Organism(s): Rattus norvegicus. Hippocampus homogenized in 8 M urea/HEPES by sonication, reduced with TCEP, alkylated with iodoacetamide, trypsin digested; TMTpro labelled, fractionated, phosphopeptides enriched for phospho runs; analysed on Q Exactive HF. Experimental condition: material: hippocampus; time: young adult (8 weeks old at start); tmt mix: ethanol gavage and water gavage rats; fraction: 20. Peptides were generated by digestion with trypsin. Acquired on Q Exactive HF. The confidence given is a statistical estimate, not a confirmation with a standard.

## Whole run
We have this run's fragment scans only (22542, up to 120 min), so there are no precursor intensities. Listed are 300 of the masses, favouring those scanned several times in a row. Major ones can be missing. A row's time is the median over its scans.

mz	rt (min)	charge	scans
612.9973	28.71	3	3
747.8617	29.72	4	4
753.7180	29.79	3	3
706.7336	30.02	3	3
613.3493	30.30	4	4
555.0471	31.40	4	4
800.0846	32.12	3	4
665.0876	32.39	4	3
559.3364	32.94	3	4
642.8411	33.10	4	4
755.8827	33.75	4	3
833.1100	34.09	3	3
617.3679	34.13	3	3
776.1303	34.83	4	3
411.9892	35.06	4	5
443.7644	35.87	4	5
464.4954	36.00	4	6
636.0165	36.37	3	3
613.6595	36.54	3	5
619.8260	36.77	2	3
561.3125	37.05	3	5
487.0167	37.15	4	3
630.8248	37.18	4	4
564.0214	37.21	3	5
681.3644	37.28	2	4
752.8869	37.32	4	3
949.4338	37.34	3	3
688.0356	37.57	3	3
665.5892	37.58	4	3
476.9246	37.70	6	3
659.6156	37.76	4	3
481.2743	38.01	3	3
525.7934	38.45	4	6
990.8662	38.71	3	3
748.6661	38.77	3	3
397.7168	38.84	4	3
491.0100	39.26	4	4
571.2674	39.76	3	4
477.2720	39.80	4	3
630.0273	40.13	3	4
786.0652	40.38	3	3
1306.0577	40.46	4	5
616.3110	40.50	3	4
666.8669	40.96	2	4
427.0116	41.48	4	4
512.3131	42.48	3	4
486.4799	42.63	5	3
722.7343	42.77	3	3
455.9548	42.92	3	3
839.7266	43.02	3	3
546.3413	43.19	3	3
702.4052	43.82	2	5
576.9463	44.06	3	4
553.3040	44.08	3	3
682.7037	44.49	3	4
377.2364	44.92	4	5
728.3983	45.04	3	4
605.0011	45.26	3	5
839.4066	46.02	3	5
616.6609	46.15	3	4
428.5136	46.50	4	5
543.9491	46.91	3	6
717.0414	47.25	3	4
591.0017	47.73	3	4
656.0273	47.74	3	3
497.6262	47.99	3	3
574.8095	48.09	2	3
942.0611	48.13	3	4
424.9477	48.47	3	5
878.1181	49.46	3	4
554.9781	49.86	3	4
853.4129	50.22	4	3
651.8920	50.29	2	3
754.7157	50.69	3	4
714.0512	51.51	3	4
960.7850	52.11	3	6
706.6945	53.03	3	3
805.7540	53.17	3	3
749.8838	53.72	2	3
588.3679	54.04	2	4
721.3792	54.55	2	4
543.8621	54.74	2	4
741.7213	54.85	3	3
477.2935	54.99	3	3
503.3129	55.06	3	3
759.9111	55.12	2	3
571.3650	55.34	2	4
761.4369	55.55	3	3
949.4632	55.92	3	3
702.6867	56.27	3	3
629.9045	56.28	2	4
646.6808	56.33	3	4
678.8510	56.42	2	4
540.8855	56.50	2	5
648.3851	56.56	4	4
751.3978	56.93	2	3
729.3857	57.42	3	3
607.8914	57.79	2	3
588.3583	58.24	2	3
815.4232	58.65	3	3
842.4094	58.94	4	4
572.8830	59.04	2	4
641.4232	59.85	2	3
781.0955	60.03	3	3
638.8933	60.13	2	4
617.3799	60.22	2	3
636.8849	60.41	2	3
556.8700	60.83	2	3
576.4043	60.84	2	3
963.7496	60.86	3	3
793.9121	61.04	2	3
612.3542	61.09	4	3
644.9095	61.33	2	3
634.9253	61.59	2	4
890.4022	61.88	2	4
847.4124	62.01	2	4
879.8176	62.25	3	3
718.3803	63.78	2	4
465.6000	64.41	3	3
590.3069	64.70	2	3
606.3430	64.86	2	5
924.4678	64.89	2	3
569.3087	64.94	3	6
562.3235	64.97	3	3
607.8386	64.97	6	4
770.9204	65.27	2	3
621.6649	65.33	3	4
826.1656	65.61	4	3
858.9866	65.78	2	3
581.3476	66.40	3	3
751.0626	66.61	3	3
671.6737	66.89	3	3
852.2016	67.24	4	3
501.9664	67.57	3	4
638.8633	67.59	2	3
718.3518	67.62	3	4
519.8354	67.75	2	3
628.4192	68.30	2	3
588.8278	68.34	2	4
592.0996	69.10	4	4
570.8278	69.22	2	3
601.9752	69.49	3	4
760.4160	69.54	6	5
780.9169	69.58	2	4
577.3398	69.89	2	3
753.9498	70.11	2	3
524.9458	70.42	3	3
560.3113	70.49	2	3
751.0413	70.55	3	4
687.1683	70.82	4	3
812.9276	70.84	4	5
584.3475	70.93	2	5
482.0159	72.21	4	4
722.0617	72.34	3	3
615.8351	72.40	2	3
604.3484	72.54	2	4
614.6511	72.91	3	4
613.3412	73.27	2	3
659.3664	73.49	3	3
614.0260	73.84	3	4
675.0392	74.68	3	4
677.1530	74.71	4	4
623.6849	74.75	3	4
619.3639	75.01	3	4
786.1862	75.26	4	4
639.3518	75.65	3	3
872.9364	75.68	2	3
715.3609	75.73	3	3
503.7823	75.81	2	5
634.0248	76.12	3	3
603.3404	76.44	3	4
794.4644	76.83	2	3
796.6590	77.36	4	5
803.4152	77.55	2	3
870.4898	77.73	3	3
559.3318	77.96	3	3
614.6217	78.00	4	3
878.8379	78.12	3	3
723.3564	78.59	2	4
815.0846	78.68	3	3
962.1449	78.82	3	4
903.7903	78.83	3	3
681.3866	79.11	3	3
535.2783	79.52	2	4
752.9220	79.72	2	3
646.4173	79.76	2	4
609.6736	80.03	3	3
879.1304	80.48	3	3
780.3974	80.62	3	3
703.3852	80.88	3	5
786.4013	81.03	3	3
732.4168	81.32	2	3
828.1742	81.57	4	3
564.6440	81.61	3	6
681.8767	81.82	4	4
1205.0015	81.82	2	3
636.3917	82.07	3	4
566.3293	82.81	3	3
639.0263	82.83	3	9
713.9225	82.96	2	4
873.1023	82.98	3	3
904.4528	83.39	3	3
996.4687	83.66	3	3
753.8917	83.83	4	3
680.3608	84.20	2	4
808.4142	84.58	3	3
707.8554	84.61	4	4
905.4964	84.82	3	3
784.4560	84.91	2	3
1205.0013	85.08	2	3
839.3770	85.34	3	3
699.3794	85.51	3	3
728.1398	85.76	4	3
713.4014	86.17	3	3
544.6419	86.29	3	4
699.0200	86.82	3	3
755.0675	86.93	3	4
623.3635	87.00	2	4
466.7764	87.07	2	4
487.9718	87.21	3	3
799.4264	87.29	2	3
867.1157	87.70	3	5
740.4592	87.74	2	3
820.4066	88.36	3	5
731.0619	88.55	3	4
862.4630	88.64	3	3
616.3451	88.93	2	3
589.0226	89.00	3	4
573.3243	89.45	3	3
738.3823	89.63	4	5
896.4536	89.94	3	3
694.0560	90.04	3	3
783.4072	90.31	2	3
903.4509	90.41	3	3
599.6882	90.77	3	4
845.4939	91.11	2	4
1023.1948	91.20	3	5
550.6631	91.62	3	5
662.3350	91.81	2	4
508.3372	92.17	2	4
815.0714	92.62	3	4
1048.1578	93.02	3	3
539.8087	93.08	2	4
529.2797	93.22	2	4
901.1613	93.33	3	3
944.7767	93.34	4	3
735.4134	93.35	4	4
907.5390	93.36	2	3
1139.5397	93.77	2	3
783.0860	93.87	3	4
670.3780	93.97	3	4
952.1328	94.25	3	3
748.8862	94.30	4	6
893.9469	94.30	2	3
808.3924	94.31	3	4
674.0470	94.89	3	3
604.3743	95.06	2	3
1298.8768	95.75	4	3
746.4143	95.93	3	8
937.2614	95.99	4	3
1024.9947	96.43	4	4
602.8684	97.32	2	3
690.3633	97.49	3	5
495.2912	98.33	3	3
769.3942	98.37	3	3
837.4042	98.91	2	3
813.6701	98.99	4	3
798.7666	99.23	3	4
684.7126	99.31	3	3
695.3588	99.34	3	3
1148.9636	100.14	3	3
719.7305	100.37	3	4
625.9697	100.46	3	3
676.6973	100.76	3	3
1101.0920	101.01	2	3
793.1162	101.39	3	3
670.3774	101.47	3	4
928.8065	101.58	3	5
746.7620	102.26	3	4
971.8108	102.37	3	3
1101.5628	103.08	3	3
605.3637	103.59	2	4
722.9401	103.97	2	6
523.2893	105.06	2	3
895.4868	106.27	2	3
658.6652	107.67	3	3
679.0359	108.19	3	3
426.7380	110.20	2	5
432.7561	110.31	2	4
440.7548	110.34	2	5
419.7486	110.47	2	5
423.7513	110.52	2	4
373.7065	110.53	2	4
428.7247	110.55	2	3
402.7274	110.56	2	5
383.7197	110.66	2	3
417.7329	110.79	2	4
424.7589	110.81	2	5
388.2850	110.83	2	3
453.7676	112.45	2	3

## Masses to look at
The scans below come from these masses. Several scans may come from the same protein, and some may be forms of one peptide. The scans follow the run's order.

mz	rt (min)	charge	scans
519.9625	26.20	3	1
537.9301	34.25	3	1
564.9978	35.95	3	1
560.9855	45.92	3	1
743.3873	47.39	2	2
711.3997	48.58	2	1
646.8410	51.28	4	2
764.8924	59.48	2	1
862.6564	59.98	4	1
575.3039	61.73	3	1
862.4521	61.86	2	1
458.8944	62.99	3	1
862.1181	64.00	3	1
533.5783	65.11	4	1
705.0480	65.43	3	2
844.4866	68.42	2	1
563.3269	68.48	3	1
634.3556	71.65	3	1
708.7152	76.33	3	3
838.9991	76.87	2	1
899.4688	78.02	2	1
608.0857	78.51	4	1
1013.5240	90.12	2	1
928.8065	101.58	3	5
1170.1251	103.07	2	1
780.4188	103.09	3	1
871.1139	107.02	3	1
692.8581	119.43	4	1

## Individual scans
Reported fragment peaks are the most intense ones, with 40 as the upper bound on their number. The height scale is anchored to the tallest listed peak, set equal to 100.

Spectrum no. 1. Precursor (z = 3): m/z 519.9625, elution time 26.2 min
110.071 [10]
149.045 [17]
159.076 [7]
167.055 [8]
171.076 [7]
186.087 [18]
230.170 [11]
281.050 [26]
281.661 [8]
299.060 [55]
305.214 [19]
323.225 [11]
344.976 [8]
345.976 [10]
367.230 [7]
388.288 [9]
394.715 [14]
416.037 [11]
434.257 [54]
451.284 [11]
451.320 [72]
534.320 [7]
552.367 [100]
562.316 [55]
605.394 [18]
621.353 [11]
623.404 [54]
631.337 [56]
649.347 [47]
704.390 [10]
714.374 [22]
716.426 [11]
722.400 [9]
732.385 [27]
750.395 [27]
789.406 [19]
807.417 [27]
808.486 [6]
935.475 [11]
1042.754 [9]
What each peak is:
159.076 → TG internal
186.087 → GQ internal
305.214 → whole tag
367.230 → y4-H2O 2+
434.257 → b1
451.320 → y1
534.320 → a2
552.367 → y2
562.316 → b2
605.394 → y3-H2O
621.353 → a3
623.404 → y3
631.337 → b3-H2O
649.347 → b3
722.400 → a4
732.385 → b4-H2O
750.395 → b4
789.406 → b5-H2O
807.417 → b5
808.486 → y5
935.475 → b6
Shortlist:
#1 [TMTpro]-EQSTGQATK[TMTpro] (99%)
Source protein: Copine-6 (Cpne6, A6KH05)

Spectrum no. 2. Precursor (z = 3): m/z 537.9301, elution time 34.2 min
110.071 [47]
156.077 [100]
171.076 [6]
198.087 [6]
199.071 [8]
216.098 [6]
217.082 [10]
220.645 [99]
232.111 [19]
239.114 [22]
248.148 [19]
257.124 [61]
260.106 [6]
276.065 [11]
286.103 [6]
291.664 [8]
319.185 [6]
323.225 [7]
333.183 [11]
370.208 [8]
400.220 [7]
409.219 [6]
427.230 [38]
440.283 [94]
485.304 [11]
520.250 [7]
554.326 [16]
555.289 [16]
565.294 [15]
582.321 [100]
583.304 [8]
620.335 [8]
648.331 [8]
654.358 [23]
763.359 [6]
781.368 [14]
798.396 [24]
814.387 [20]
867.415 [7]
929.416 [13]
What each peak is:
110.071 → immonium H
156.077 → y1
198.087 → NT-H2O internal
199.071 → TD-H2O internal
216.098 → NT internal
217.082 → TD internal
232.111 → C[Carbamidomethyl]V-CO internal
239.114 → y2-H2O
257.124 → y2
260.106 → C[Carbamidomethyl]V internal
276.065 → DC[Carbamidomethyl] internal
370.208 → y3
400.220 → QGLT internal
409.219 → y4-H2O
427.230 → y4
440.283 → a1
554.326 → a2
555.289 → y5
565.294 → b2-NH3
582.321 → b2
654.358 → y6
781.368 → b4-NH3
798.396 → b4
814.387 → y7
929.416 → y8
Shortlist:
#1 [TMTpro]-YNTDC[Carbamidomethyl]VQGLTH (99%)
Source protein: Sodium/potassium-transporting ATPase subunit alpha-3 (Atp1a3, P06687)

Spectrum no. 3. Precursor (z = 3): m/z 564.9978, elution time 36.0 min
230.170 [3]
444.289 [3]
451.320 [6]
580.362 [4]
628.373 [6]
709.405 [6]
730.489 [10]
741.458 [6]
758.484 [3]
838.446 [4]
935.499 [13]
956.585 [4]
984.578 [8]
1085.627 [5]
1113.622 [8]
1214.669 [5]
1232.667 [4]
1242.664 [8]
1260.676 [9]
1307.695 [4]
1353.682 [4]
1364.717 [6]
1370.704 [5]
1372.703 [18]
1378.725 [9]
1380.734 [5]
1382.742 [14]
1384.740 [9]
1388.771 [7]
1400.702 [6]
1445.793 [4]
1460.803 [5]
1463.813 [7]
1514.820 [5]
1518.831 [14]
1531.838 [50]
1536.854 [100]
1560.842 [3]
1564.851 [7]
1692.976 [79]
What each peak is:
451.320 → y1
580.362 → y2
628.373 → b3-NH3
709.405 → y3
730.489 → a4
741.458 → b4-NH3
758.484 → b4
838.446 → y4
935.499 → y5
956.585 → a6
984.578 → b6
1085.627 → a7
1113.622 → b7
1214.669 → a8
1232.667 → y8
1242.664 → b8
1692.976 → precursor
Shortlist:
#1 [TMTpro]-RPSLPEEEK[TMTpro] (99%)
Source protein: Adhesion G protein-coupled receptor B1 (Adgrb1, C0HL12)

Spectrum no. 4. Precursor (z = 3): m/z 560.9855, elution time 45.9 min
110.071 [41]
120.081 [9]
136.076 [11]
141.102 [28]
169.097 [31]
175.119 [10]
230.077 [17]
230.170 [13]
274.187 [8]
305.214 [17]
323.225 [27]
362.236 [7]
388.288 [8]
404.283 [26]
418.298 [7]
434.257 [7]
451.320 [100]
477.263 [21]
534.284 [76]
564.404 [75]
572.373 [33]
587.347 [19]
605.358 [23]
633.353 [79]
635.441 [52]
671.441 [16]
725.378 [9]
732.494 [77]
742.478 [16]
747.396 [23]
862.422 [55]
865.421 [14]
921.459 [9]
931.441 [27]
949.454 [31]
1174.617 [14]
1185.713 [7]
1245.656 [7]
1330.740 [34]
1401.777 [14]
What each peak is:
141.102 → PA-CO internal
169.097 → PA internal
230.077 → ND internal
305.214 → whole tag
362.236 → b1
451.320 → y1
477.263 → b2
534.284 → b3
564.404 → y2
605.358 → a4
633.353 → b4
635.441 → y3
732.494 → y4
747.396 → b5
862.422 → b6
921.459 → a7
931.441 → b7-H2O
949.454 → b7
Shortlist:
#1 [TMTpro]-GDGVNDSPALK[TMTpro] (99%)
Source protein: Sodium/potassium-transporting ATPase subunit alpha-3 (Atp1a3, P06687) (or a close relative)

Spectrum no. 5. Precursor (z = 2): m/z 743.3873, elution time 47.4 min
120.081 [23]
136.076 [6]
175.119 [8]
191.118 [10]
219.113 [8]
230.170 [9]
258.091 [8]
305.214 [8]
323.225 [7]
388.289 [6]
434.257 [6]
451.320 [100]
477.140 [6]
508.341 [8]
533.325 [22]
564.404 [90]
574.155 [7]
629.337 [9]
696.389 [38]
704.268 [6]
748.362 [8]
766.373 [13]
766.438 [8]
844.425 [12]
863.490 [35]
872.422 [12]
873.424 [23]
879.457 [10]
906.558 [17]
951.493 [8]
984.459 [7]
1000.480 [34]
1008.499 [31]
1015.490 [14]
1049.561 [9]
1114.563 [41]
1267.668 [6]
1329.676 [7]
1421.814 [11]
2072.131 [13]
What each peak is:
120.081 → immonium F
191.118 → a2
219.113 → b2
305.214 → whole tag
451.320 → y1
564.404 → y2
906.558 → y5
1049.561 → y6-NH3
1267.668 → y9
Shortlist:
#1 FASGGC[Carbamidomethyl]DNLIK[TMTpro] (75%)
Source protein: Protein SEC13 homolog (Sec13, Q5XFW8), if the peptide is right

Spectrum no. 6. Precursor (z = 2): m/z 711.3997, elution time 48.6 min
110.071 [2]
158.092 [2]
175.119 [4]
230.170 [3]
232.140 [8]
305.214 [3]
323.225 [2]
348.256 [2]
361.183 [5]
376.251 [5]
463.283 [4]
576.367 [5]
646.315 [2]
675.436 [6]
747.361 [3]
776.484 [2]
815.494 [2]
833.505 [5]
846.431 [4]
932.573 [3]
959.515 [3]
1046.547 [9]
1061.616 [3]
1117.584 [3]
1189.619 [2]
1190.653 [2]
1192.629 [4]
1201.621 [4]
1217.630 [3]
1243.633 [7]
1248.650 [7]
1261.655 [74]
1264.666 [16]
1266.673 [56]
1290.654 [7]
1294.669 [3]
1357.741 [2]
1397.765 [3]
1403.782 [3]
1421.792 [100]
What each peak is:
158.092 → y1-NH3
175.119 → y1
232.140 → y2
305.214 → whole tag
348.256 → a1
361.183 → y3
376.251 → b1
463.283 → b2
576.367 → b3
646.315 → y6
675.436 → b4
747.361 → y7
776.484 → b5
815.494 → b6-H2O
833.505 → b6
846.431 → y8
932.573 → b7
959.515 → y9
1046.547 → y10
1061.616 → b8
1190.653 → b9
1421.792 → precursor
Shortlist:
#1 [TMTpro]-ASIVTGVEEGR (99%)
Source protein: Sodium/potassium-transporting ATPase subunit alpha-3 (Atp1a3, P06687) (or a close relative)

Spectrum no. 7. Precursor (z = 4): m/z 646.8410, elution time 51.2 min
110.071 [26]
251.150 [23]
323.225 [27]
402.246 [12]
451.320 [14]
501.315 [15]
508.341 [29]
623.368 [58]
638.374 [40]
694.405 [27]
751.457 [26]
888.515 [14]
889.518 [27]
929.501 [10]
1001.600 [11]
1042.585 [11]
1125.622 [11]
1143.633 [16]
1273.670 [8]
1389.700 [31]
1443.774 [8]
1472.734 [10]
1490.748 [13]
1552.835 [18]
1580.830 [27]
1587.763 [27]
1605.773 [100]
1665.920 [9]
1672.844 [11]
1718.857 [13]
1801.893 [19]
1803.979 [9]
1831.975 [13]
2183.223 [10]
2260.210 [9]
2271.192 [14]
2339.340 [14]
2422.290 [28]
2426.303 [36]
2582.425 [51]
What each peak is:
110.071 → immonium H
451.320 → y1
508.341 → y2
623.368 → y3
694.405 → y4
929.501 → b6
1042.585 → b7
1125.622 → b8-H2O
1143.633 → b8
1389.700 → b10
1472.734 → b11-H2O
1490.748 → b11
1587.763 → b12-H2O
1605.773 → b12
1718.857 → b13
1801.893 → b14-H2O
Shortlist:
#1 [TMTpro]-LHTTGDLTMDTDLTAAN[Deamidated]GK[TMTpro] (99%)
Source protein: Heat shock 70 kDa protein 12A (Hspa12a, A0A8I6A691)

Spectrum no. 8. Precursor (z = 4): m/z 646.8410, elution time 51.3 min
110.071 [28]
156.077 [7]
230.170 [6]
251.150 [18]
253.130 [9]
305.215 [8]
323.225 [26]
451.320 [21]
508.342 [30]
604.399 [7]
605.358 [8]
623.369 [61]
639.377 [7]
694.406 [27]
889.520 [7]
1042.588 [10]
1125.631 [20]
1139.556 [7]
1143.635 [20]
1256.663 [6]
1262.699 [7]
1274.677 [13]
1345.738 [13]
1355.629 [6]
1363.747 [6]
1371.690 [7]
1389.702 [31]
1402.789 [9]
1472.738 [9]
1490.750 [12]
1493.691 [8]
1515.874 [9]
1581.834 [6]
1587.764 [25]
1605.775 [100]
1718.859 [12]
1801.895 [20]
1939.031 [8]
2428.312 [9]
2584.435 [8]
The same precursor as scan 7 and at about the same time. Shared peaks include that scan's b10, b11, b12, b13, y1, y2, y3 and y4.
What each peak is:
110.071 → immonium H
305.215 → whole tag
451.320 → y1
508.342 → y2
605.358 → y3-H2O
623.369 → y3
694.406 → y4
1042.588 → b7
1125.631 → b8-H2O
1143.635 → b8
1256.663 → b9-H2O
1274.677 → b9
1371.690 → b10-H2O
1389.702 → b10
1472.738 → b11-H2O
1490.750 → b11
1587.764 → b12-H2O
1605.775 → b12
1718.859 → b13
1801.895 → b14-H2O
Shortlist:
#1 [TMTpro]-LHTTGDLTMDTDLTAAN[Deamidated]GK[TMTpro] (98%)
Source protein: Heat shock 70 kDa protein 12A (Hspa12a, A0A8I6A691)

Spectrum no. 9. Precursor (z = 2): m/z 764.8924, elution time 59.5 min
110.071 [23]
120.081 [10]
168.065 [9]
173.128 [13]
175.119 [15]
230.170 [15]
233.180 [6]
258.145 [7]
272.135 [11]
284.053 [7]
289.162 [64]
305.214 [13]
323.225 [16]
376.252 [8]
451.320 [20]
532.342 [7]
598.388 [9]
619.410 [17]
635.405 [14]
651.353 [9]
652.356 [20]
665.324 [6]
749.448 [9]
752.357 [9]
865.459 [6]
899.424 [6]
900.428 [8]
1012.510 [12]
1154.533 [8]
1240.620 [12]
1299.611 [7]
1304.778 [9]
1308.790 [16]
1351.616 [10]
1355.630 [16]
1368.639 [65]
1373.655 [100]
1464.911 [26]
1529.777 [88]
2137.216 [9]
What each peak is:
120.081 → immonium F
175.119 → y1
272.135 → y2-NH3
289.162 → y2
305.214 → whole tag
376.252 → b1
665.324 → b3
752.357 → b4
899.424 → b5
1012.510 → b6
1240.620 → b8
Shortlist:
#1 [TMTpro]-AC[Carbamidomethyl]ESFLLDNR (99%)
Source protein: Acyl-coenzyme A thioesterase 11 (Acot11, F1LX28)

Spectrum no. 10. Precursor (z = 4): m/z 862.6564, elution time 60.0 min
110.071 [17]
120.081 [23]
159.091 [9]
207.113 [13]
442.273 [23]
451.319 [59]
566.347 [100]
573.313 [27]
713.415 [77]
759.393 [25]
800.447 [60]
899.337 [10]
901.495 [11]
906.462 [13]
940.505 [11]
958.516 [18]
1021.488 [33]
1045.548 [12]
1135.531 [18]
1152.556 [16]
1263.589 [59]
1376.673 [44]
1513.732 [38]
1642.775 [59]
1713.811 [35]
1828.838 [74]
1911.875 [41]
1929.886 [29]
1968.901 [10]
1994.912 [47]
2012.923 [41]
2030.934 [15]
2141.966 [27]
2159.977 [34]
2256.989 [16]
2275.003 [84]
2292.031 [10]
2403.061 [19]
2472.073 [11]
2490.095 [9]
What each peak is:
110.071 → immonium H
120.081 → immonium F
159.091 → immonium W
442.273 → b1
451.319 → y1
566.347 → y2
573.313 → b2
713.415 → y3
759.393 → b3
800.447 → y4
901.495 → y5
906.462 → b4
940.505 → y6-H2O
958.516 → y6
1021.488 → b5
1045.548 → y7
1135.531 → b6
1263.589 → b7
1376.673 → b8
1513.732 → b9
1642.775 → b10
1713.811 → b11
1828.838 → b12
1911.875 → b13-H2O
1929.886 → b13
2012.923 → b14-H2O
2030.934 → b14
2141.966 → b15-H2O
2159.977 → b15
2256.989 → b16-H2O
2275.003 → b16
2403.061 → b17
2472.073 → b18-H2O
2490.095 → b18
Shortlist:
#1 [TMTpro]-HMWFDNQIHEADTTEDQSGTSFDK[TMTpro] (99%)
Source protein: Sodium/potassium-transporting ATPase subunit alpha-3 (Atp1a3, P06687)

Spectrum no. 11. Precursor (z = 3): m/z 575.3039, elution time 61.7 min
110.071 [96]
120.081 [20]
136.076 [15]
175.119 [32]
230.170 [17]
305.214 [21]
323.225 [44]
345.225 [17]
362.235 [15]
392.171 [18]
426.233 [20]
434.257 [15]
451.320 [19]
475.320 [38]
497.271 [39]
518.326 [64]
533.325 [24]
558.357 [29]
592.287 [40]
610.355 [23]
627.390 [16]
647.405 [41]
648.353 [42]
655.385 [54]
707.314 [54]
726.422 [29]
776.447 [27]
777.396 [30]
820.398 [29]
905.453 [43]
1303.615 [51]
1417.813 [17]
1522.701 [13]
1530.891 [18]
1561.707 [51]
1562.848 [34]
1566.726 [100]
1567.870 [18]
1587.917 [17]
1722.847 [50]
What each peak is:
175.119 → y1
305.214 → whole tag
362.235 → b1
392.171 → y3
475.320 → b2
558.357 → b3-H2O
592.287 → y5
647.405 → b4
707.314 → y6
776.447 → b5
820.398 → y7
Shortlist:
#1 [TMTpro]-GITAEQLDSLGC[Carbamidomethyl]R (99%)
Source protein: Queuine tRNA-ribosyltransferase catalytic subunit 1 (Qtrt1, Q4QR99)

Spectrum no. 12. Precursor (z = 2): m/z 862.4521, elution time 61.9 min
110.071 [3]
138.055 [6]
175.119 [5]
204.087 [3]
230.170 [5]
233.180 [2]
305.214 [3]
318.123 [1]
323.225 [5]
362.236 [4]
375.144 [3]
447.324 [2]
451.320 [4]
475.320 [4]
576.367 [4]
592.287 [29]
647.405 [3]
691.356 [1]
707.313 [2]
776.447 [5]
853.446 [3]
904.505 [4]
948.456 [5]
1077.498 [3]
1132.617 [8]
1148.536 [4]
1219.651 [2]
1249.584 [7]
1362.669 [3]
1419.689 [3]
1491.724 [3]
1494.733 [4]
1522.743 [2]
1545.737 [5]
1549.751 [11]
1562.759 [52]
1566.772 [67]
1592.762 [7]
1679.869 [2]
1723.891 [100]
Same neutral mass as scan 11, at another charge and at about the same time. The peaks in common include that scan's b1, b2, b4, b5, y1, y5 and y6.
What each peak is:
175.119 → y1
305.214 → whole tag
318.123 → y2-NH3
362.236 → b1
375.144 → y3-NH3
447.324 → a2
475.320 → b2
576.367 → b3
592.287 → y5
647.405 → b4
707.313 → y6
776.447 → b5
853.446 → precursor-H2O 2+
904.505 → b6
948.456 → y8
1077.498 → y9
1132.617 → b8
1148.536 → y10
1219.651 → b9
1249.584 → y11
1362.669 → y12
1723.891 → precursor
Shortlist:
#1 [TMTpro]-GITAEQLDSLGC[Carbamidomethyl]R (99%)
Source protein: Queuine tRNA-ribosyltransferase catalytic subunit 1 (Qtrt1, Q4QR99)

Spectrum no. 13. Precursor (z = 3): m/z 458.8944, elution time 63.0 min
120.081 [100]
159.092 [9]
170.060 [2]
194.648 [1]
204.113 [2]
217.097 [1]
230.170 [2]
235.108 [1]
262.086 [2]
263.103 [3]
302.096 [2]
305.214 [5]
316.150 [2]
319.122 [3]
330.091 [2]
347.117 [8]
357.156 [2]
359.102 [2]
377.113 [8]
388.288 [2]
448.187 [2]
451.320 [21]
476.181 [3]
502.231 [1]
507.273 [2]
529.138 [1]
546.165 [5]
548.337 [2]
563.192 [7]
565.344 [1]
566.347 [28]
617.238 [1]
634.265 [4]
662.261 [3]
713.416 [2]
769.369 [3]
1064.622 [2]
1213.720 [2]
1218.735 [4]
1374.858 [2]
What each peak is:
120.081 → immonium F
159.092 → immonium W
235.108 → FD-CO internal
262.086 → C[Carbamidomethyl]T internal
263.103 → FD internal
305.214 → whole tag
316.150 → TDV internal
319.122 → a2
347.117 → b2
359.102 → C[Carbamidomethyl]TD-H2O internal
377.113 → C[Carbamidomethyl]TD internal
451.320 → y1
476.181 → C[Carbamidomethyl]TDV internal
548.337 → y2-H2O
563.192 → b4
566.347 → y2
634.265 → a5
662.261 → b5
713.416 → y3
Shortlist:
#1 WC[Carbamidomethyl]TDVFDK[TMTpro] (99%)
Source protein: Heat shock 70 kDa protein 12A (Hspa12a, A0A8I6A691)

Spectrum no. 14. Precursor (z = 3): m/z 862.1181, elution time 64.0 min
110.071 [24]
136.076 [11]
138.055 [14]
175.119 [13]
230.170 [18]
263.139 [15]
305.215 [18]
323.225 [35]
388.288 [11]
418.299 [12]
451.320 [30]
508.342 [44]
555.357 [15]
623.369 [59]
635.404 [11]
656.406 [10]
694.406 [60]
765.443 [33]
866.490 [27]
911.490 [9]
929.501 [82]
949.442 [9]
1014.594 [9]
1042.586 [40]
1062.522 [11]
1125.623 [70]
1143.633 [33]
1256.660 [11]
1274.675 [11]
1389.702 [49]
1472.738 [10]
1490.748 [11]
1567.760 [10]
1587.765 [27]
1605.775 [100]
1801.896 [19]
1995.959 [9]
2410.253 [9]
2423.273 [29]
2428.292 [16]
Same neutral mass as scan 7, at another charge, but 13 min later. Shared peaks include that scan's b8, b10, b11, b12, y1, y2, y3 and y4.
What each peak is:
110.071 → immonium H
305.215 → whole tag
418.299 → b1
451.320 → y1
508.342 → y2
555.357 → b2
623.369 → y3
656.406 → b3
694.406 → y4
765.443 → y5
866.490 → y6
911.490 → b6-H2O
929.501 → b6
1014.594 → a7
1042.586 → b7
1125.623 → b8-H2O
1143.633 → b8
1256.660 → b9-H2O
1274.675 → b9
1389.702 → b10
1472.738 → b11-H2O
1490.748 → b11
1587.765 → b12-H2O
1605.775 → b12
1801.896 → b14-H2O
Shortlist:
#1 [TMTpro]-LHTTGDLTMDTDLTAAN[Deamidated]GK[TMTpro] (99%)
Source protein: Heat shock 70 kDa protein 12A (Hspa12a, A0A8I6A691)

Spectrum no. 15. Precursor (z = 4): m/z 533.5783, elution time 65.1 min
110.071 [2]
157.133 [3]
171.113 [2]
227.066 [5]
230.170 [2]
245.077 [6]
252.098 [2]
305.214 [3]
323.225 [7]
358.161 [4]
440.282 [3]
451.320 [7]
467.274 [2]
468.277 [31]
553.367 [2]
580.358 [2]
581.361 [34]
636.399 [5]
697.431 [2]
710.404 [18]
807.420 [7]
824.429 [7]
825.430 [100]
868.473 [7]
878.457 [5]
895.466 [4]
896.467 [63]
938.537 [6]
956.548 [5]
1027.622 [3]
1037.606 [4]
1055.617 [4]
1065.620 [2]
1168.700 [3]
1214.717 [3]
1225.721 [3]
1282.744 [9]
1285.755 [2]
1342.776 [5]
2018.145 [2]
What each peak is:
110.071 → immonium H
305.214 → whole tag
451.320 → y1
636.399 → y3
697.431 → b4
938.537 → b7-H2O
956.548 → b7
1027.622 → a8
1037.606 → b8-H2O
1055.617 → b8
1168.700 → b9
1225.721 → b10
1282.744 → b11
Shortlist:
#1 [TMTpro]-VGVHTGTVLGGVLGQK[TMTpro] at M+1 (90%)
Source protein: Adenylate cyclase type 3 (Adcy3, P21932)

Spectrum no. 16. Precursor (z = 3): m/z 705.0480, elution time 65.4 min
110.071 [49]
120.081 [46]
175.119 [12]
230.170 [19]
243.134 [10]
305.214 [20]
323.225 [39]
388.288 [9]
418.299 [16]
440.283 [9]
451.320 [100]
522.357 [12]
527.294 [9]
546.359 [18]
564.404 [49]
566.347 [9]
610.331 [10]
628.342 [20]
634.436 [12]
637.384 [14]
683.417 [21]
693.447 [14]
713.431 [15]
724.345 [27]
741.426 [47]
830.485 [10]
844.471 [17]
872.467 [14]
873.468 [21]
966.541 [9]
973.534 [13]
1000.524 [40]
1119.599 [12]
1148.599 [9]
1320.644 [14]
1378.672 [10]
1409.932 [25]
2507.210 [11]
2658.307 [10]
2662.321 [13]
What each peak is:
120.081 → immonium F
243.134 → EI internal
305.214 → whole tag
451.320 → y1
527.294 → b4
564.404 → y2
610.331 → b5-H2O
628.342 → b5
693.447 → y3
713.431 → a6
741.426 → b6
844.471 → a7
872.467 → b7
966.541 → y6
1000.524 → b8
Shortlist:
#1 REIQTLMQFGDTEIK[TMTpro] (99%)
Source protein: Heat shock 70 kDa protein 12A (Hspa12a, A0A8I6A691)

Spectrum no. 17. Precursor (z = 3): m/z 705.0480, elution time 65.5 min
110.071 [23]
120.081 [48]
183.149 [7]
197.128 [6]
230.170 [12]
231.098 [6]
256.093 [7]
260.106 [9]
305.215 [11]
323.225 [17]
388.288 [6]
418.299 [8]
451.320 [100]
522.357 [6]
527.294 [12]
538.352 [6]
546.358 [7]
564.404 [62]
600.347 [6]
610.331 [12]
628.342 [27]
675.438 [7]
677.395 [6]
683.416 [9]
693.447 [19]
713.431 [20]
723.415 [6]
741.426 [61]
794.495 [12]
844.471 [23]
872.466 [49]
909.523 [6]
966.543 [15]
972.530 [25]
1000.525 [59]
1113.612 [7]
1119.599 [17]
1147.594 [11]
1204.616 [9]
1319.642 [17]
The same precursor as scan 16 and at about the same time. Recurring here: that scan's b5, b6, b7, b8, y1, y2, y3 and y6.
What each peak is:
120.081 → immonium F
231.098 → TE internal
260.106 → MQ internal
305.215 → whole tag
451.320 → y1
527.294 → b4
564.404 → y2
600.347 → a5
610.331 → b5-H2O
628.342 → b5
675.438 → y3-H2O
693.447 → y3
713.431 → a6
723.415 → b6-H2O
741.426 → b6
794.495 → y4
844.471 → a7
872.466 → b7
909.523 → y5
966.543 → y6
972.530 → a8
1000.525 → b8
1113.612 → y7
1119.599 → a9
1147.594 → b9
1204.616 → b10
1319.642 → b11
Shortlist:
#1 REIQTLMQFGDTEIK[TMTpro] (99%)
Source protein: Heat shock 70 kDa protein 12A (Hspa12a, A0A8I6A691)

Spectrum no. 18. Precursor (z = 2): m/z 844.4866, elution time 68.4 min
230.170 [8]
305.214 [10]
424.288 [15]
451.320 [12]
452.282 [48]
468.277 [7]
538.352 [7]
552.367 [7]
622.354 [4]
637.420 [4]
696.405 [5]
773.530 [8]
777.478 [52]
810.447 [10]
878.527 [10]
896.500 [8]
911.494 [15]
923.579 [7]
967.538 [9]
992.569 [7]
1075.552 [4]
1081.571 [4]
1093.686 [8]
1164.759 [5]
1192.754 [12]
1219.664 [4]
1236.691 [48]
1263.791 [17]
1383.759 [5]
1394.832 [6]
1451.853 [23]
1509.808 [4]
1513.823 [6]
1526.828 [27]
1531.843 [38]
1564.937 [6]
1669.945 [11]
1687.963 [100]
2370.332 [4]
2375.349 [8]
What each peak is:
305.214 → whole tag
424.288 → a1
451.320 → y1
452.282 → b1
552.367 → y2
696.405 → b3
777.478 → y4
810.447 → b4
878.527 → y5
911.494 → b5
992.569 → y6
1236.691 → y8
1687.963 → precursor
Shortlist:
#1 [TMTpro]-FPFNTPQTK[TMTpro] (99%)
Source protein: Asparagine synthetase [glutamine-hydrolyzing] (Asns, P49088)

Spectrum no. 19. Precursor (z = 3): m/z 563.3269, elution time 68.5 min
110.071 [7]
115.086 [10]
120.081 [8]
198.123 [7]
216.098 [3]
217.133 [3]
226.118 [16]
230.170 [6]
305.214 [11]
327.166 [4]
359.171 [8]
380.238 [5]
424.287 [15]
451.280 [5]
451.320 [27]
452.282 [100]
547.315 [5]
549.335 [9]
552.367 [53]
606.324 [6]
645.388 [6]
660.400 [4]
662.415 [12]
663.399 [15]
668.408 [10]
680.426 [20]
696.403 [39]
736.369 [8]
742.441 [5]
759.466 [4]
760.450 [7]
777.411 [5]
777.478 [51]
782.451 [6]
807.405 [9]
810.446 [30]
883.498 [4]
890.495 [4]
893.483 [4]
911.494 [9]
Same neutral mass as scan 18, in a different charge state and at about the same time. The peaks in common include that scan's b1, b3, b4, b5, y1, y2 and y4.
What each peak is:
120.081 → immonium F
198.123 → PQ-CO internal
216.098 → NT internal
226.118 → PQ internal
305.214 → whole tag
327.166 → TPQ internal
359.171 → PFN internal
380.238 → y4-H2O 2+
424.287 → a1
451.320 → y1
452.282 → b1
549.335 → b2
552.367 → y2
662.415 → y3-H2O
663.399 → y3-NH3
668.408 → a3
680.426 → y3
696.403 → b3
759.466 → y4-H2O
760.450 → y4-NH3
777.478 → y4
782.451 → a4
810.446 → b4
883.498 → a5
893.483 → b5-H2O
911.494 → b5
Shortlist:
#1 [TMTpro]-FPFNTPQTK[TMTpro] (99%)
Source protein: Asparagine synthetase [glutamine-hydrolyzing] (Asns, P49088)

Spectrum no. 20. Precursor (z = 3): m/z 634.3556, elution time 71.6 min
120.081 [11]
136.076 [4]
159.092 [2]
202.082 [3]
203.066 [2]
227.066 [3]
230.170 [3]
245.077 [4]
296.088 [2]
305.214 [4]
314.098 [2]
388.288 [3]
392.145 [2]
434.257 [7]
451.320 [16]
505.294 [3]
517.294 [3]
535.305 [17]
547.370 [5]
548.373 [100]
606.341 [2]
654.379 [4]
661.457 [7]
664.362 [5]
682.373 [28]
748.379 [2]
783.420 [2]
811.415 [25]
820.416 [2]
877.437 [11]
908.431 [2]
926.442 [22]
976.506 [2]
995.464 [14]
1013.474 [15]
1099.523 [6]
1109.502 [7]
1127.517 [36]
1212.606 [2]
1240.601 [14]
What each peak is:
120.081 → immonium F
202.082 → SN internal
203.066 → DS internal
227.066 → ED-H2O internal
245.077 → ED internal
305.214 → whole tag
392.145 → FED internal
434.257 → b1
451.320 → y1
517.294 → b2-H2O
535.305 → b2
548.373 → y2
654.379 → a3
661.457 → y3
664.362 → b3-H2O
682.373 → b3
783.420 → a4
811.415 → b4
908.431 → b5-H2O
926.442 → b5
995.464 → b6-H2O
1013.474 → b6
1099.523 → a7
1109.502 → b7-H2O
1127.517 → b7
1212.606 → a8
1240.601 → b8
Shortlist:
#1 [TMTpro]-ETFEDSNLLPK[TMTpro] (99%)
Source protein: Asparagine synthetase [glutamine-hydrolyzing] (Asns, P49088)

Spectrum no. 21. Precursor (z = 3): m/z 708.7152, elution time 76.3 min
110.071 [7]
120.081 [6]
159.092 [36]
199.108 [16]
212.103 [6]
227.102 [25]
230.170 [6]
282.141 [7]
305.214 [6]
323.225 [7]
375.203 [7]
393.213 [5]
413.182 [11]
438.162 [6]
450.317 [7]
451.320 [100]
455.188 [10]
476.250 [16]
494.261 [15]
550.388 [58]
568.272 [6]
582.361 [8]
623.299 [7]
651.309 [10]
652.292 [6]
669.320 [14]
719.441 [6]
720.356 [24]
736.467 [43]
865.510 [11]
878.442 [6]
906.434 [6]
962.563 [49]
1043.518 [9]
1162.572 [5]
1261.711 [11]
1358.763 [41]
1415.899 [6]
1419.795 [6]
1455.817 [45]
What each peak is:
159.092 → immonium W
199.108 → TP internal
212.103 → PN internal
227.102 → PE internal
305.214 → whole tag
393.213 → TPPP internal
413.182 → PEW internal
438.162 → b5-NH3
451.320 → y1
455.188 → b5
494.261 → PPPTT internal
550.388 → y2
568.272 → b6
623.299 → PPTTPE internal
651.309 → b7-H2O
652.292 → b7-NH3
669.320 → b7
719.441 → y3-NH3
736.467 → y3
865.510 → y4
962.563 → y5
1043.518 → b11-H2O
1162.572 → b12
1261.711 → y8
1358.763 → y9
1455.817 → y10
Shortlist:
#1 DGPNALTPPPTTPEWVK[TMTpro] (99%)
Source protein: Sodium/potassium-transporting ATPase subunit alpha-3 (Atp1a3, P06687) (or a close relative)

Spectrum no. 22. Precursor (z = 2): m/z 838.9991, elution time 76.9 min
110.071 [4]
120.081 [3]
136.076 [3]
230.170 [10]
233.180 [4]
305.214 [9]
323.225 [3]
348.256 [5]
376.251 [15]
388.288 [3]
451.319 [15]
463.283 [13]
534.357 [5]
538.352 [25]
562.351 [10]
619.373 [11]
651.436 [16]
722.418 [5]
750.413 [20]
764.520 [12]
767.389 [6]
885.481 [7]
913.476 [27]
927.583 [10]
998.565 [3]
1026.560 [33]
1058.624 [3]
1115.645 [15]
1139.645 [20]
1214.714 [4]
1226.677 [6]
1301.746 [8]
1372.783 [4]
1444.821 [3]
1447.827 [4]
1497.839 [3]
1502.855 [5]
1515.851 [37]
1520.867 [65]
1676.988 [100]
What each peak is:
136.076 → immonium Y
305.214 → whole tag
348.256 → a1
376.251 → b1
451.319 → y1
463.283 → b2
534.357 → a3
538.352 → y2
562.351 → b3
619.373 → b4
651.436 → y3
722.418 → a5
750.413 → b5
764.520 → y4
885.481 → a6
913.476 → b6
927.583 → y5
998.565 → a7
1026.560 → b7
1058.624 → y6
1115.645 → y7
1139.645 → b8
1214.714 → y8
1226.677 → b9
1301.746 → y9
1676.988 → precursor
Shortlist:
#1 [TMTpro]-ASVGMYLISK[TMTpro] (99%)
Source protein: Asparagine synthetase [glutamine-hydrolyzing] (Asns, P49088)

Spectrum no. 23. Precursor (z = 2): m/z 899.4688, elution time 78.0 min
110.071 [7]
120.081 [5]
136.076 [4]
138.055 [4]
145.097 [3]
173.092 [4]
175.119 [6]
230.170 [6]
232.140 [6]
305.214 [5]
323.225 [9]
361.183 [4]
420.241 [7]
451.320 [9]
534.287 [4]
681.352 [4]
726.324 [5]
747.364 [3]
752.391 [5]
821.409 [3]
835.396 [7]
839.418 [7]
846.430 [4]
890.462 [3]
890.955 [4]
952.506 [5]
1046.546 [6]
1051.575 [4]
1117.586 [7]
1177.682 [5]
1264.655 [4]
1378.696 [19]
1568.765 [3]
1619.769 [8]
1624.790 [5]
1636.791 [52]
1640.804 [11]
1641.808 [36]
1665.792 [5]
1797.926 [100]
Against scan 6, this peptide measures about 376.14 Da heavier. Shared peaks include scan 6's y1, y2, y3, y7, y8 and y10. Shifted by that mass: that scan's b1 to 752.391 (b4 here), b2 to 839.418 (b5 here), b3 to 952.506 (b6 here), b4 to 1051.575 (b7 here).
What each peak is:
120.081 → immonium F
175.119 → y1
232.140 → y2
305.214 → whole tag
361.183 → y3
420.241 → b1
534.287 → b2
681.352 → b3
747.364 → y7
752.391 → b4
821.409 → b5-H2O
839.418 → b5
846.430 → y8
890.462 → precursor-H2O 2+
890.955 → precursor-NH3 2+
952.506 → b6
1046.546 → y10
1051.575 → b7
1117.586 → y11
1264.655 → y12
1378.696 → y13
1797.926 → precursor
Shortlist:
#1 [TMTpro]-DNFASIVTGVEEGR (99%)
Source protein: Sodium/potassium-transporting ATPase subunit alpha-3 (Atp1a3, P06687) (or a close relative)

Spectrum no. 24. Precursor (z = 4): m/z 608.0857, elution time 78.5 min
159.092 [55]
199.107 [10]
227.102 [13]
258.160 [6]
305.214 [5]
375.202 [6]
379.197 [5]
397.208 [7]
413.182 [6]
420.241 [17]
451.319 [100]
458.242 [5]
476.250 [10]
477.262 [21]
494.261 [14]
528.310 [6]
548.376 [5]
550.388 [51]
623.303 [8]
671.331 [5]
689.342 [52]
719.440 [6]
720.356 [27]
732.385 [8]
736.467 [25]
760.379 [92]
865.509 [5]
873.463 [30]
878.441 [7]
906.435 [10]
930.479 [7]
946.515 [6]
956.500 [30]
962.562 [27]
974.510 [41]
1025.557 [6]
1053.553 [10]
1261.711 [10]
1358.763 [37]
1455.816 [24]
Against scan 21, this peptide measures about 305.19 Da heavier. The peaks in common include scan 21's y1, y2, y3, y4, y5, y8, y9 and y10. Moved by the same mass: that scan's b5 to 760.379, b6 to 873.463, b7 to 974.510.
What each peak is:
159.092 → immonium W
199.107 → TP internal
227.102 → PE internal
305.214 → whole tag
397.208 → PN[Deamidated]AL internal
413.182 → PEW internal
420.241 → b1
451.319 → y1
477.262 → b2
494.261 → PPPTT internal
550.388 → y2
623.303 → PPTTPE internal
671.331 → b4-H2O
689.342 → b4
719.440 → y3-NH3
732.385 → a5
736.467 → y3
760.379 → b5
865.509 → y4
873.463 → b6
946.515 → a7
956.500 → b7-H2O
962.562 → y5
974.510 → b7
1053.553 → b8-H2O
1261.711 → y8
1358.763 → y9
1455.816 → y10
Shortlist:
#1 [TMTpro]-DGPN[Deamidated]ALTPPPTTPEWVK[TMTpro] (98%)
Source protein: Sodium/potassium-transporting ATPase subunit alpha-3 (Atp1a3, P06687) (or a close relative)

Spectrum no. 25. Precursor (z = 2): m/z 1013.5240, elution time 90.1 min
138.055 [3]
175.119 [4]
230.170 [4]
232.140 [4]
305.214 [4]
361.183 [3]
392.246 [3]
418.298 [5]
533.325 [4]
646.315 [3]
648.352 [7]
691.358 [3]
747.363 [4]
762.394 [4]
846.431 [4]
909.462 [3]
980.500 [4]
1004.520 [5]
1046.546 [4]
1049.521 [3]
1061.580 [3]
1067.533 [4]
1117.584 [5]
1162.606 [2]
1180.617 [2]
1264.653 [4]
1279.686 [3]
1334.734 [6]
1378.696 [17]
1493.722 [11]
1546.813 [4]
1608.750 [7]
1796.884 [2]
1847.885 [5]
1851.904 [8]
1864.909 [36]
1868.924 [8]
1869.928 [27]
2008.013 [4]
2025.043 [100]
Against scan 23, this peptide measures about 228.11 Da heavier. Shared peaks include scan 23's y2, y3, y7, y8, y10, y11, y12 and y13. Moved by the same mass: that scan's b1 to 648.352 (b3 here), b2 to 762.394 (b4 here), b3 to 909.462 (b5 here), b4 to 980.500 (b6 here), b5 to 1067.533 (b7 here).
What each peak is:
175.119 → y1
232.140 → y2
305.214 → whole tag
361.183 → y3
418.298 → b1
533.325 → b2
646.315 → y6
648.352 → b3
747.363 → y7
762.394 → b4
846.431 → y8
909.462 → b5
980.500 → b6
1004.520 → precursor-H2O 2+
1046.546 → y10
1049.521 → b7-H2O
1067.533 → b7
1117.584 → y11
1162.606 → b8-H2O
1180.617 → b8
1264.653 → y12
1279.686 → b9
1378.696 → y13
1493.722 → y14
1608.750 → y15
Shortlist:
#1 [TMTpro]-LDDNFASIVTGVEEGR (99%)
Source protein: Sodium/potassium-transporting ATPase subunit alpha-3 (Atp1a3, P06687) (or a close relative)

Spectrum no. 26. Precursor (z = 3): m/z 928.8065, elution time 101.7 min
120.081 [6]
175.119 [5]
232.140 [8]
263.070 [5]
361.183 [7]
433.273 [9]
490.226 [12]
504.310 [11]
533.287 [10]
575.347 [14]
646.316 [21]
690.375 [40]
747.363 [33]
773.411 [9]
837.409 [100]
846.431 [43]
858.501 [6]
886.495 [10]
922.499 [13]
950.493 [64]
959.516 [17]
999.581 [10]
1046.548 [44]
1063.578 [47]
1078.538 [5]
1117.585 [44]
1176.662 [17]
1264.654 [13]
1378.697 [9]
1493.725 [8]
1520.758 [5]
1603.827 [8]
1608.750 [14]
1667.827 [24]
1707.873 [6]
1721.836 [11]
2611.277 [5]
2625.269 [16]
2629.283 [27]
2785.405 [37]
Against scan 25, this peptide measures about 758.36 Da heavier. Shared peaks include scan 25's y7, y8, y10, y11, y12, y13, y14 and y15. Moved by the same mass: that scan's b1 to 1176.662 (b8 here), b4 to 1520.758 (b11 here), b5 to 1667.827 (b12 here).
What each peak is:
120.081 → immonium F
175.119 → y1
232.140 → y2
263.070 → DM[Oxidation] internal
361.183 → y3
433.273 → b1
490.226 → y4
504.310 → b2
575.347 → b3
646.316 → y6
690.375 → b4
747.363 → y7
773.411 → b5-CH4SO
837.409 → b5
846.431 → y8
886.495 → b6-CH4SO
922.499 → a6
950.493 → b6
959.516 → y9
999.581 → b7-CH4SO
1046.548 → y10
1063.578 → b7
1117.585 → y11
1176.662 → b8
1264.654 → y12
1378.697 → y13
1493.725 → y14
1520.758 → b11
1603.827 → b12-CH4SO
1608.750 → y15
1667.827 → b12
1721.836 → y16
Shortlist:
#1 [TMTpro]-QAADM[Oxidation]ILLDDNFASIVTGVEEGR (99%)
Source protein: Sodium/potassium-transporting ATPase subunit alpha-3 (Atp1a3, P06687) (or a close relative)

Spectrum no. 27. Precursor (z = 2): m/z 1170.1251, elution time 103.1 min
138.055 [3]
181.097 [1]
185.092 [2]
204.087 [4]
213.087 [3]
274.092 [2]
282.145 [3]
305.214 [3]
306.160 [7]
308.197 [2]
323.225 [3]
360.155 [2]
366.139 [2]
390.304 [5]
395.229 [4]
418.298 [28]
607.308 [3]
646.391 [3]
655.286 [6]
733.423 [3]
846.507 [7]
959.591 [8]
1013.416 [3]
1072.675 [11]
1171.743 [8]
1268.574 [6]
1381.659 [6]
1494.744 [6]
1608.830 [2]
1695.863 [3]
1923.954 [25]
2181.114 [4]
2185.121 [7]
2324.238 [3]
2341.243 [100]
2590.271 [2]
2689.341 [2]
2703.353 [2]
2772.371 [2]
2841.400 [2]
What each peak is:
305.214 → whole tag
306.160 → y2
390.304 → a1
418.298 → b1
646.391 → b3
655.286 → y5
733.423 → b4
846.507 → b5
959.591 → b6
1072.675 → b7
1171.743 → b8
Shortlist:
#1 [TMTpro]-LPMSIIIVGVGNADFSDMR (99%)
Source protein: Copine-6 (Cpne6, A6KH05)

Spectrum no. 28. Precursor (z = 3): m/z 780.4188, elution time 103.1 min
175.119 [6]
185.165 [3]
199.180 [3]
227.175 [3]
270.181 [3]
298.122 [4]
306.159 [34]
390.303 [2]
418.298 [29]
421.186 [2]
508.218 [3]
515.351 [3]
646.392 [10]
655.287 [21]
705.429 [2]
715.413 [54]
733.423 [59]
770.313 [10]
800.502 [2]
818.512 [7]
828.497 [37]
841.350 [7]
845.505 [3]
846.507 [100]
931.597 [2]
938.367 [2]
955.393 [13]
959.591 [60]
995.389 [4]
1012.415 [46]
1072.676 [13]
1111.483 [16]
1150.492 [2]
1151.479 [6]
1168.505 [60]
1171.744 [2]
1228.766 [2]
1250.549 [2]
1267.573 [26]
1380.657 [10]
Same neutral mass as scan 27, in a different charge state and at about the same time. The peaks in common include that scan's b3, b4, b5, b6, b7, b8, y2 and y5.
What each peak is:
175.119 → y1
199.180 → II-CO internal
227.175 → II internal
270.181 → IVG internal
306.159 → y2
390.303 → a1
418.298 → b1
421.186 → y3
508.218 → y4
515.351 → b2
646.392 → b3
655.287 → y5
705.429 → a4
715.413 → b4-H2O
733.423 → b4
770.313 → y6
818.512 → a5
828.497 → b5-H2O
841.350 → y7
846.507 → b5
931.597 → a6
938.367 → y8-NH3
955.393 → y8
959.591 → b6
995.389 → y9-NH3
1012.415 → y9
1072.676 → b7
1111.483 → y10
1150.492 → y11-H2O
1151.479 → y11-NH3
1168.505 → y11
1171.744 → b8
1228.766 → b9
1250.549 → y12-NH3
1267.573 → y12
1380.657 → y13
Shortlist:
#1 [TMTpro]-LPMSIIIVGVGNADFSDMR (99%)
Source protein: Copine-6 (Cpne6, A6KH05)

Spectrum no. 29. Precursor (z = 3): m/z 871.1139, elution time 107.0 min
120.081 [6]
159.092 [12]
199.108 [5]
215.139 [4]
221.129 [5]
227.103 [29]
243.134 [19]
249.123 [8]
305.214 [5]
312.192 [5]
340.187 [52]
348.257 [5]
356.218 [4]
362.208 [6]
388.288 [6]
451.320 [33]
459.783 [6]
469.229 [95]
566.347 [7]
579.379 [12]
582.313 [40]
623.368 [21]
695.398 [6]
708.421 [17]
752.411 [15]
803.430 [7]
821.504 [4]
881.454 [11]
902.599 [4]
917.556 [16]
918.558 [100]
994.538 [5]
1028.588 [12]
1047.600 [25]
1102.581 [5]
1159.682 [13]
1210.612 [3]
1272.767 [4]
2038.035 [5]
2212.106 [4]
What each peak is:
120.081 → immonium F
159.092 → immonium W
221.129 → a2
249.123 → b2
305.214 → whole tag
312.192 → y3 2+
362.208 → b3
451.320 → y1
566.347 → y2
623.368 → y3
752.411 → y4
803.430 → b7
881.454 → y5
994.538 → y6
1102.581 → b10
1210.612 → y8
Shortlist:
#1 TFLVENVIGEIWSELEEGDK[TMTpro] (90%)
Source protein: Heat shock 70 kDa protein 12A (Hspa12a, A0A8I6A691)

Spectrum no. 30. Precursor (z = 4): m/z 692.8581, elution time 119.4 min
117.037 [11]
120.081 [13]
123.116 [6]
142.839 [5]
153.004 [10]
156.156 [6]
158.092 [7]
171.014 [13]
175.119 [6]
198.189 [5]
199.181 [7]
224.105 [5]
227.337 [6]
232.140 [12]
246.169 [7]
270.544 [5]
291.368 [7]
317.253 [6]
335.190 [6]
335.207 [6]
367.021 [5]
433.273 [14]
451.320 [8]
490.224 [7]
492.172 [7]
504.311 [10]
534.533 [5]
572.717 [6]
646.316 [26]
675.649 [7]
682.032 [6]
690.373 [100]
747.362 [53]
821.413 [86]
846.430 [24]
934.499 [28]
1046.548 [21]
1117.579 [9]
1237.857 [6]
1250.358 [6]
Compared with scan 26, this peptide measures about 15.99 Da lighter. Recurring here: that scan's y1, y2, y4, y6, y7, y8, y10 and y11. Shifted by that mass: that scan's b5 to 821.413, b6 to 934.499.
What each peak is:
120.081 → immonium F
158.092 → y1-NH3
175.119 → y1
232.140 → y2
433.273 → b1
490.224 → y4
492.172 → DDNF internal
504.311 → b2
646.316 → y6
690.373 → b4
747.362 → y7
821.413 → b5
846.430 → y8
934.499 → b6
1046.548 → y10
1117.579 → y11
Shortlist:
#1 [TMTpro]-QAADMILLDDNFASIVTGVEEGR (99%)
Source protein: Sodium/potassium-transporting ATPase subunit alpha-3 (Atp1a3, P06687) (or a close relative)

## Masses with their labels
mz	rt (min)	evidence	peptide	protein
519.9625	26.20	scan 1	[TMTpro]-EQSTGQATK[TMTpro]	Cpne6
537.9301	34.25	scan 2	[TMTpro]-YNTDC[Carbamidomethyl]VQGLTH	Atp1a3
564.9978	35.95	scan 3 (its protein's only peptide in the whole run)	[TMTpro]-RPSLPEEEK[TMTpro]	Adgrb1 (rests on one peptide)
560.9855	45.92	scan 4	[TMTpro]-GDGVNDSPALK[TMTpro]	Atp1a3 (or a close relative)
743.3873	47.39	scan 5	FASGGC[Carbamidomethyl]DNLIK[TMTpro] (uncertain)	Sec13, if the peptide is right
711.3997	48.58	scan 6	[TMTpro]-ASIVTGVEEGR	Atp1a3 (or a close relative)
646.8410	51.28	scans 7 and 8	[TMTpro]-LHTTGDLTMDTDLTAAN[Deamidated]GK[TMTpro]	Hspa12a
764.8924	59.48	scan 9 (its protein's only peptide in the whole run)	[TMTpro]-AC[Carbamidomethyl]ESFLLDNR	Acot11 (rests on one peptide)
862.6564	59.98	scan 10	[TMTpro]-HMWFDNQIHEADTTEDQSGTSFDK[TMTpro]	Atp1a3
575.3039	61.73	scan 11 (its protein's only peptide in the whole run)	[TMTpro]-GITAEQLDSLGC[Carbamidomethyl]R	Qtrt1 (rests on one peptide)
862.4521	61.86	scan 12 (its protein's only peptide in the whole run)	[TMTpro]-GITAEQLDSLGC[Carbamidomethyl]R	Qtrt1 (rests on one peptide)
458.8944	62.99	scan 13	WC[Carbamidomethyl]TDVFDK[TMTpro]	Hspa12a
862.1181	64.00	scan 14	[TMTpro]-LHTTGDLTMDTDLTAAN[Deamidated]GK[TMTpro]	Hspa12a
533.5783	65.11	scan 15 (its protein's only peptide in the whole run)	[TMTpro]-VGVHTGTVLGGVLGQK[TMTpro] at M+1	Adcy3 (rests on one peptide)
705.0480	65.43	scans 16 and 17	REIQTLMQFGDTEIK[TMTpro]	Hspa12a
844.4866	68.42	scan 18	[TMTpro]-FPFNTPQTK[TMTpro]	Asns
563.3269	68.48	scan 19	[TMTpro]-FPFNTPQTK[TMTpro]	Asns
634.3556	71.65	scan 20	[TMTpro]-ETFEDSNLLPK[TMTpro]	Asns
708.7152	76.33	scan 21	DGPNALTPPPTTPEWVK[TMTpro]	Atp1a3 (or a close relative)
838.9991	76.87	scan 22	[TMTpro]-ASVGMYLISK[TMTpro]	Asns
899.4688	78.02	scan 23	[TMTpro]-DNFASIVTGVEEGR	Atp1a3 (or a close relative)
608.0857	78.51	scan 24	[TMTpro]-DGPN[Deamidated]ALTPPPTTPEWVK[TMTpro]	Atp1a3 (or a close relative)
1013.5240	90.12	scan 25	[TMTpro]-LDDNFASIVTGVEEGR	Atp1a3 (or a close relative)
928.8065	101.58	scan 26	[TMTpro]-QAADM[Oxidation]ILLDDNFASIVTGVEEGR	Atp1a3 (or a close relative)
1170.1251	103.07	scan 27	[TMTpro]-LPMSIIIVGVGNADFSDMR	Cpne6
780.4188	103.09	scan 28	[TMTpro]-LPMSIIIVGVGNADFSDMR	Cpne6
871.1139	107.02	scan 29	TFLVENVIGEIWSELEEGDK[TMTpro]	Hspa12a
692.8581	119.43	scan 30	[TMTpro]-QAADMILLDDNFASIVTGVEEGR	Atp1a3 (or a close relative)

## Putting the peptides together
- Scans 1, 27 and 28: 2 peptides of Copine-6 (Cpne6, A6KH05). These scans cover residues 426-434 and 462-480 of its 557 residues.
- Scans 2, 4, 6, 10, 21, 23, 24, 25, 26 and 30: 8 peptides of Sodium/potassium-transporting ATPase subunit alpha-3 (Atp1a3, P06687). These scans cover residues 45-55, 65-81, 380-403, 706-716 and 734-756 of its 1013 residues. 6 of the peptides could also come from a close relative.
- Scans 7, 8, 13, 14, 16, 17 and 29: 4 peptides of Heat shock 70 kDa protein 12A (Hspa12a, A0A8I6A691). These scans cover residues 159-177, 307-326, 579-586 and 656-670 of its 691 residues.
- Scans 18, 19, 20 and 22: 3 peptides of Asparagine synthetase [glutamine-hydrolyzing] (Asns, P49088). These scans cover residues 341-350, 450-460 and 505-513 of its 561 residues.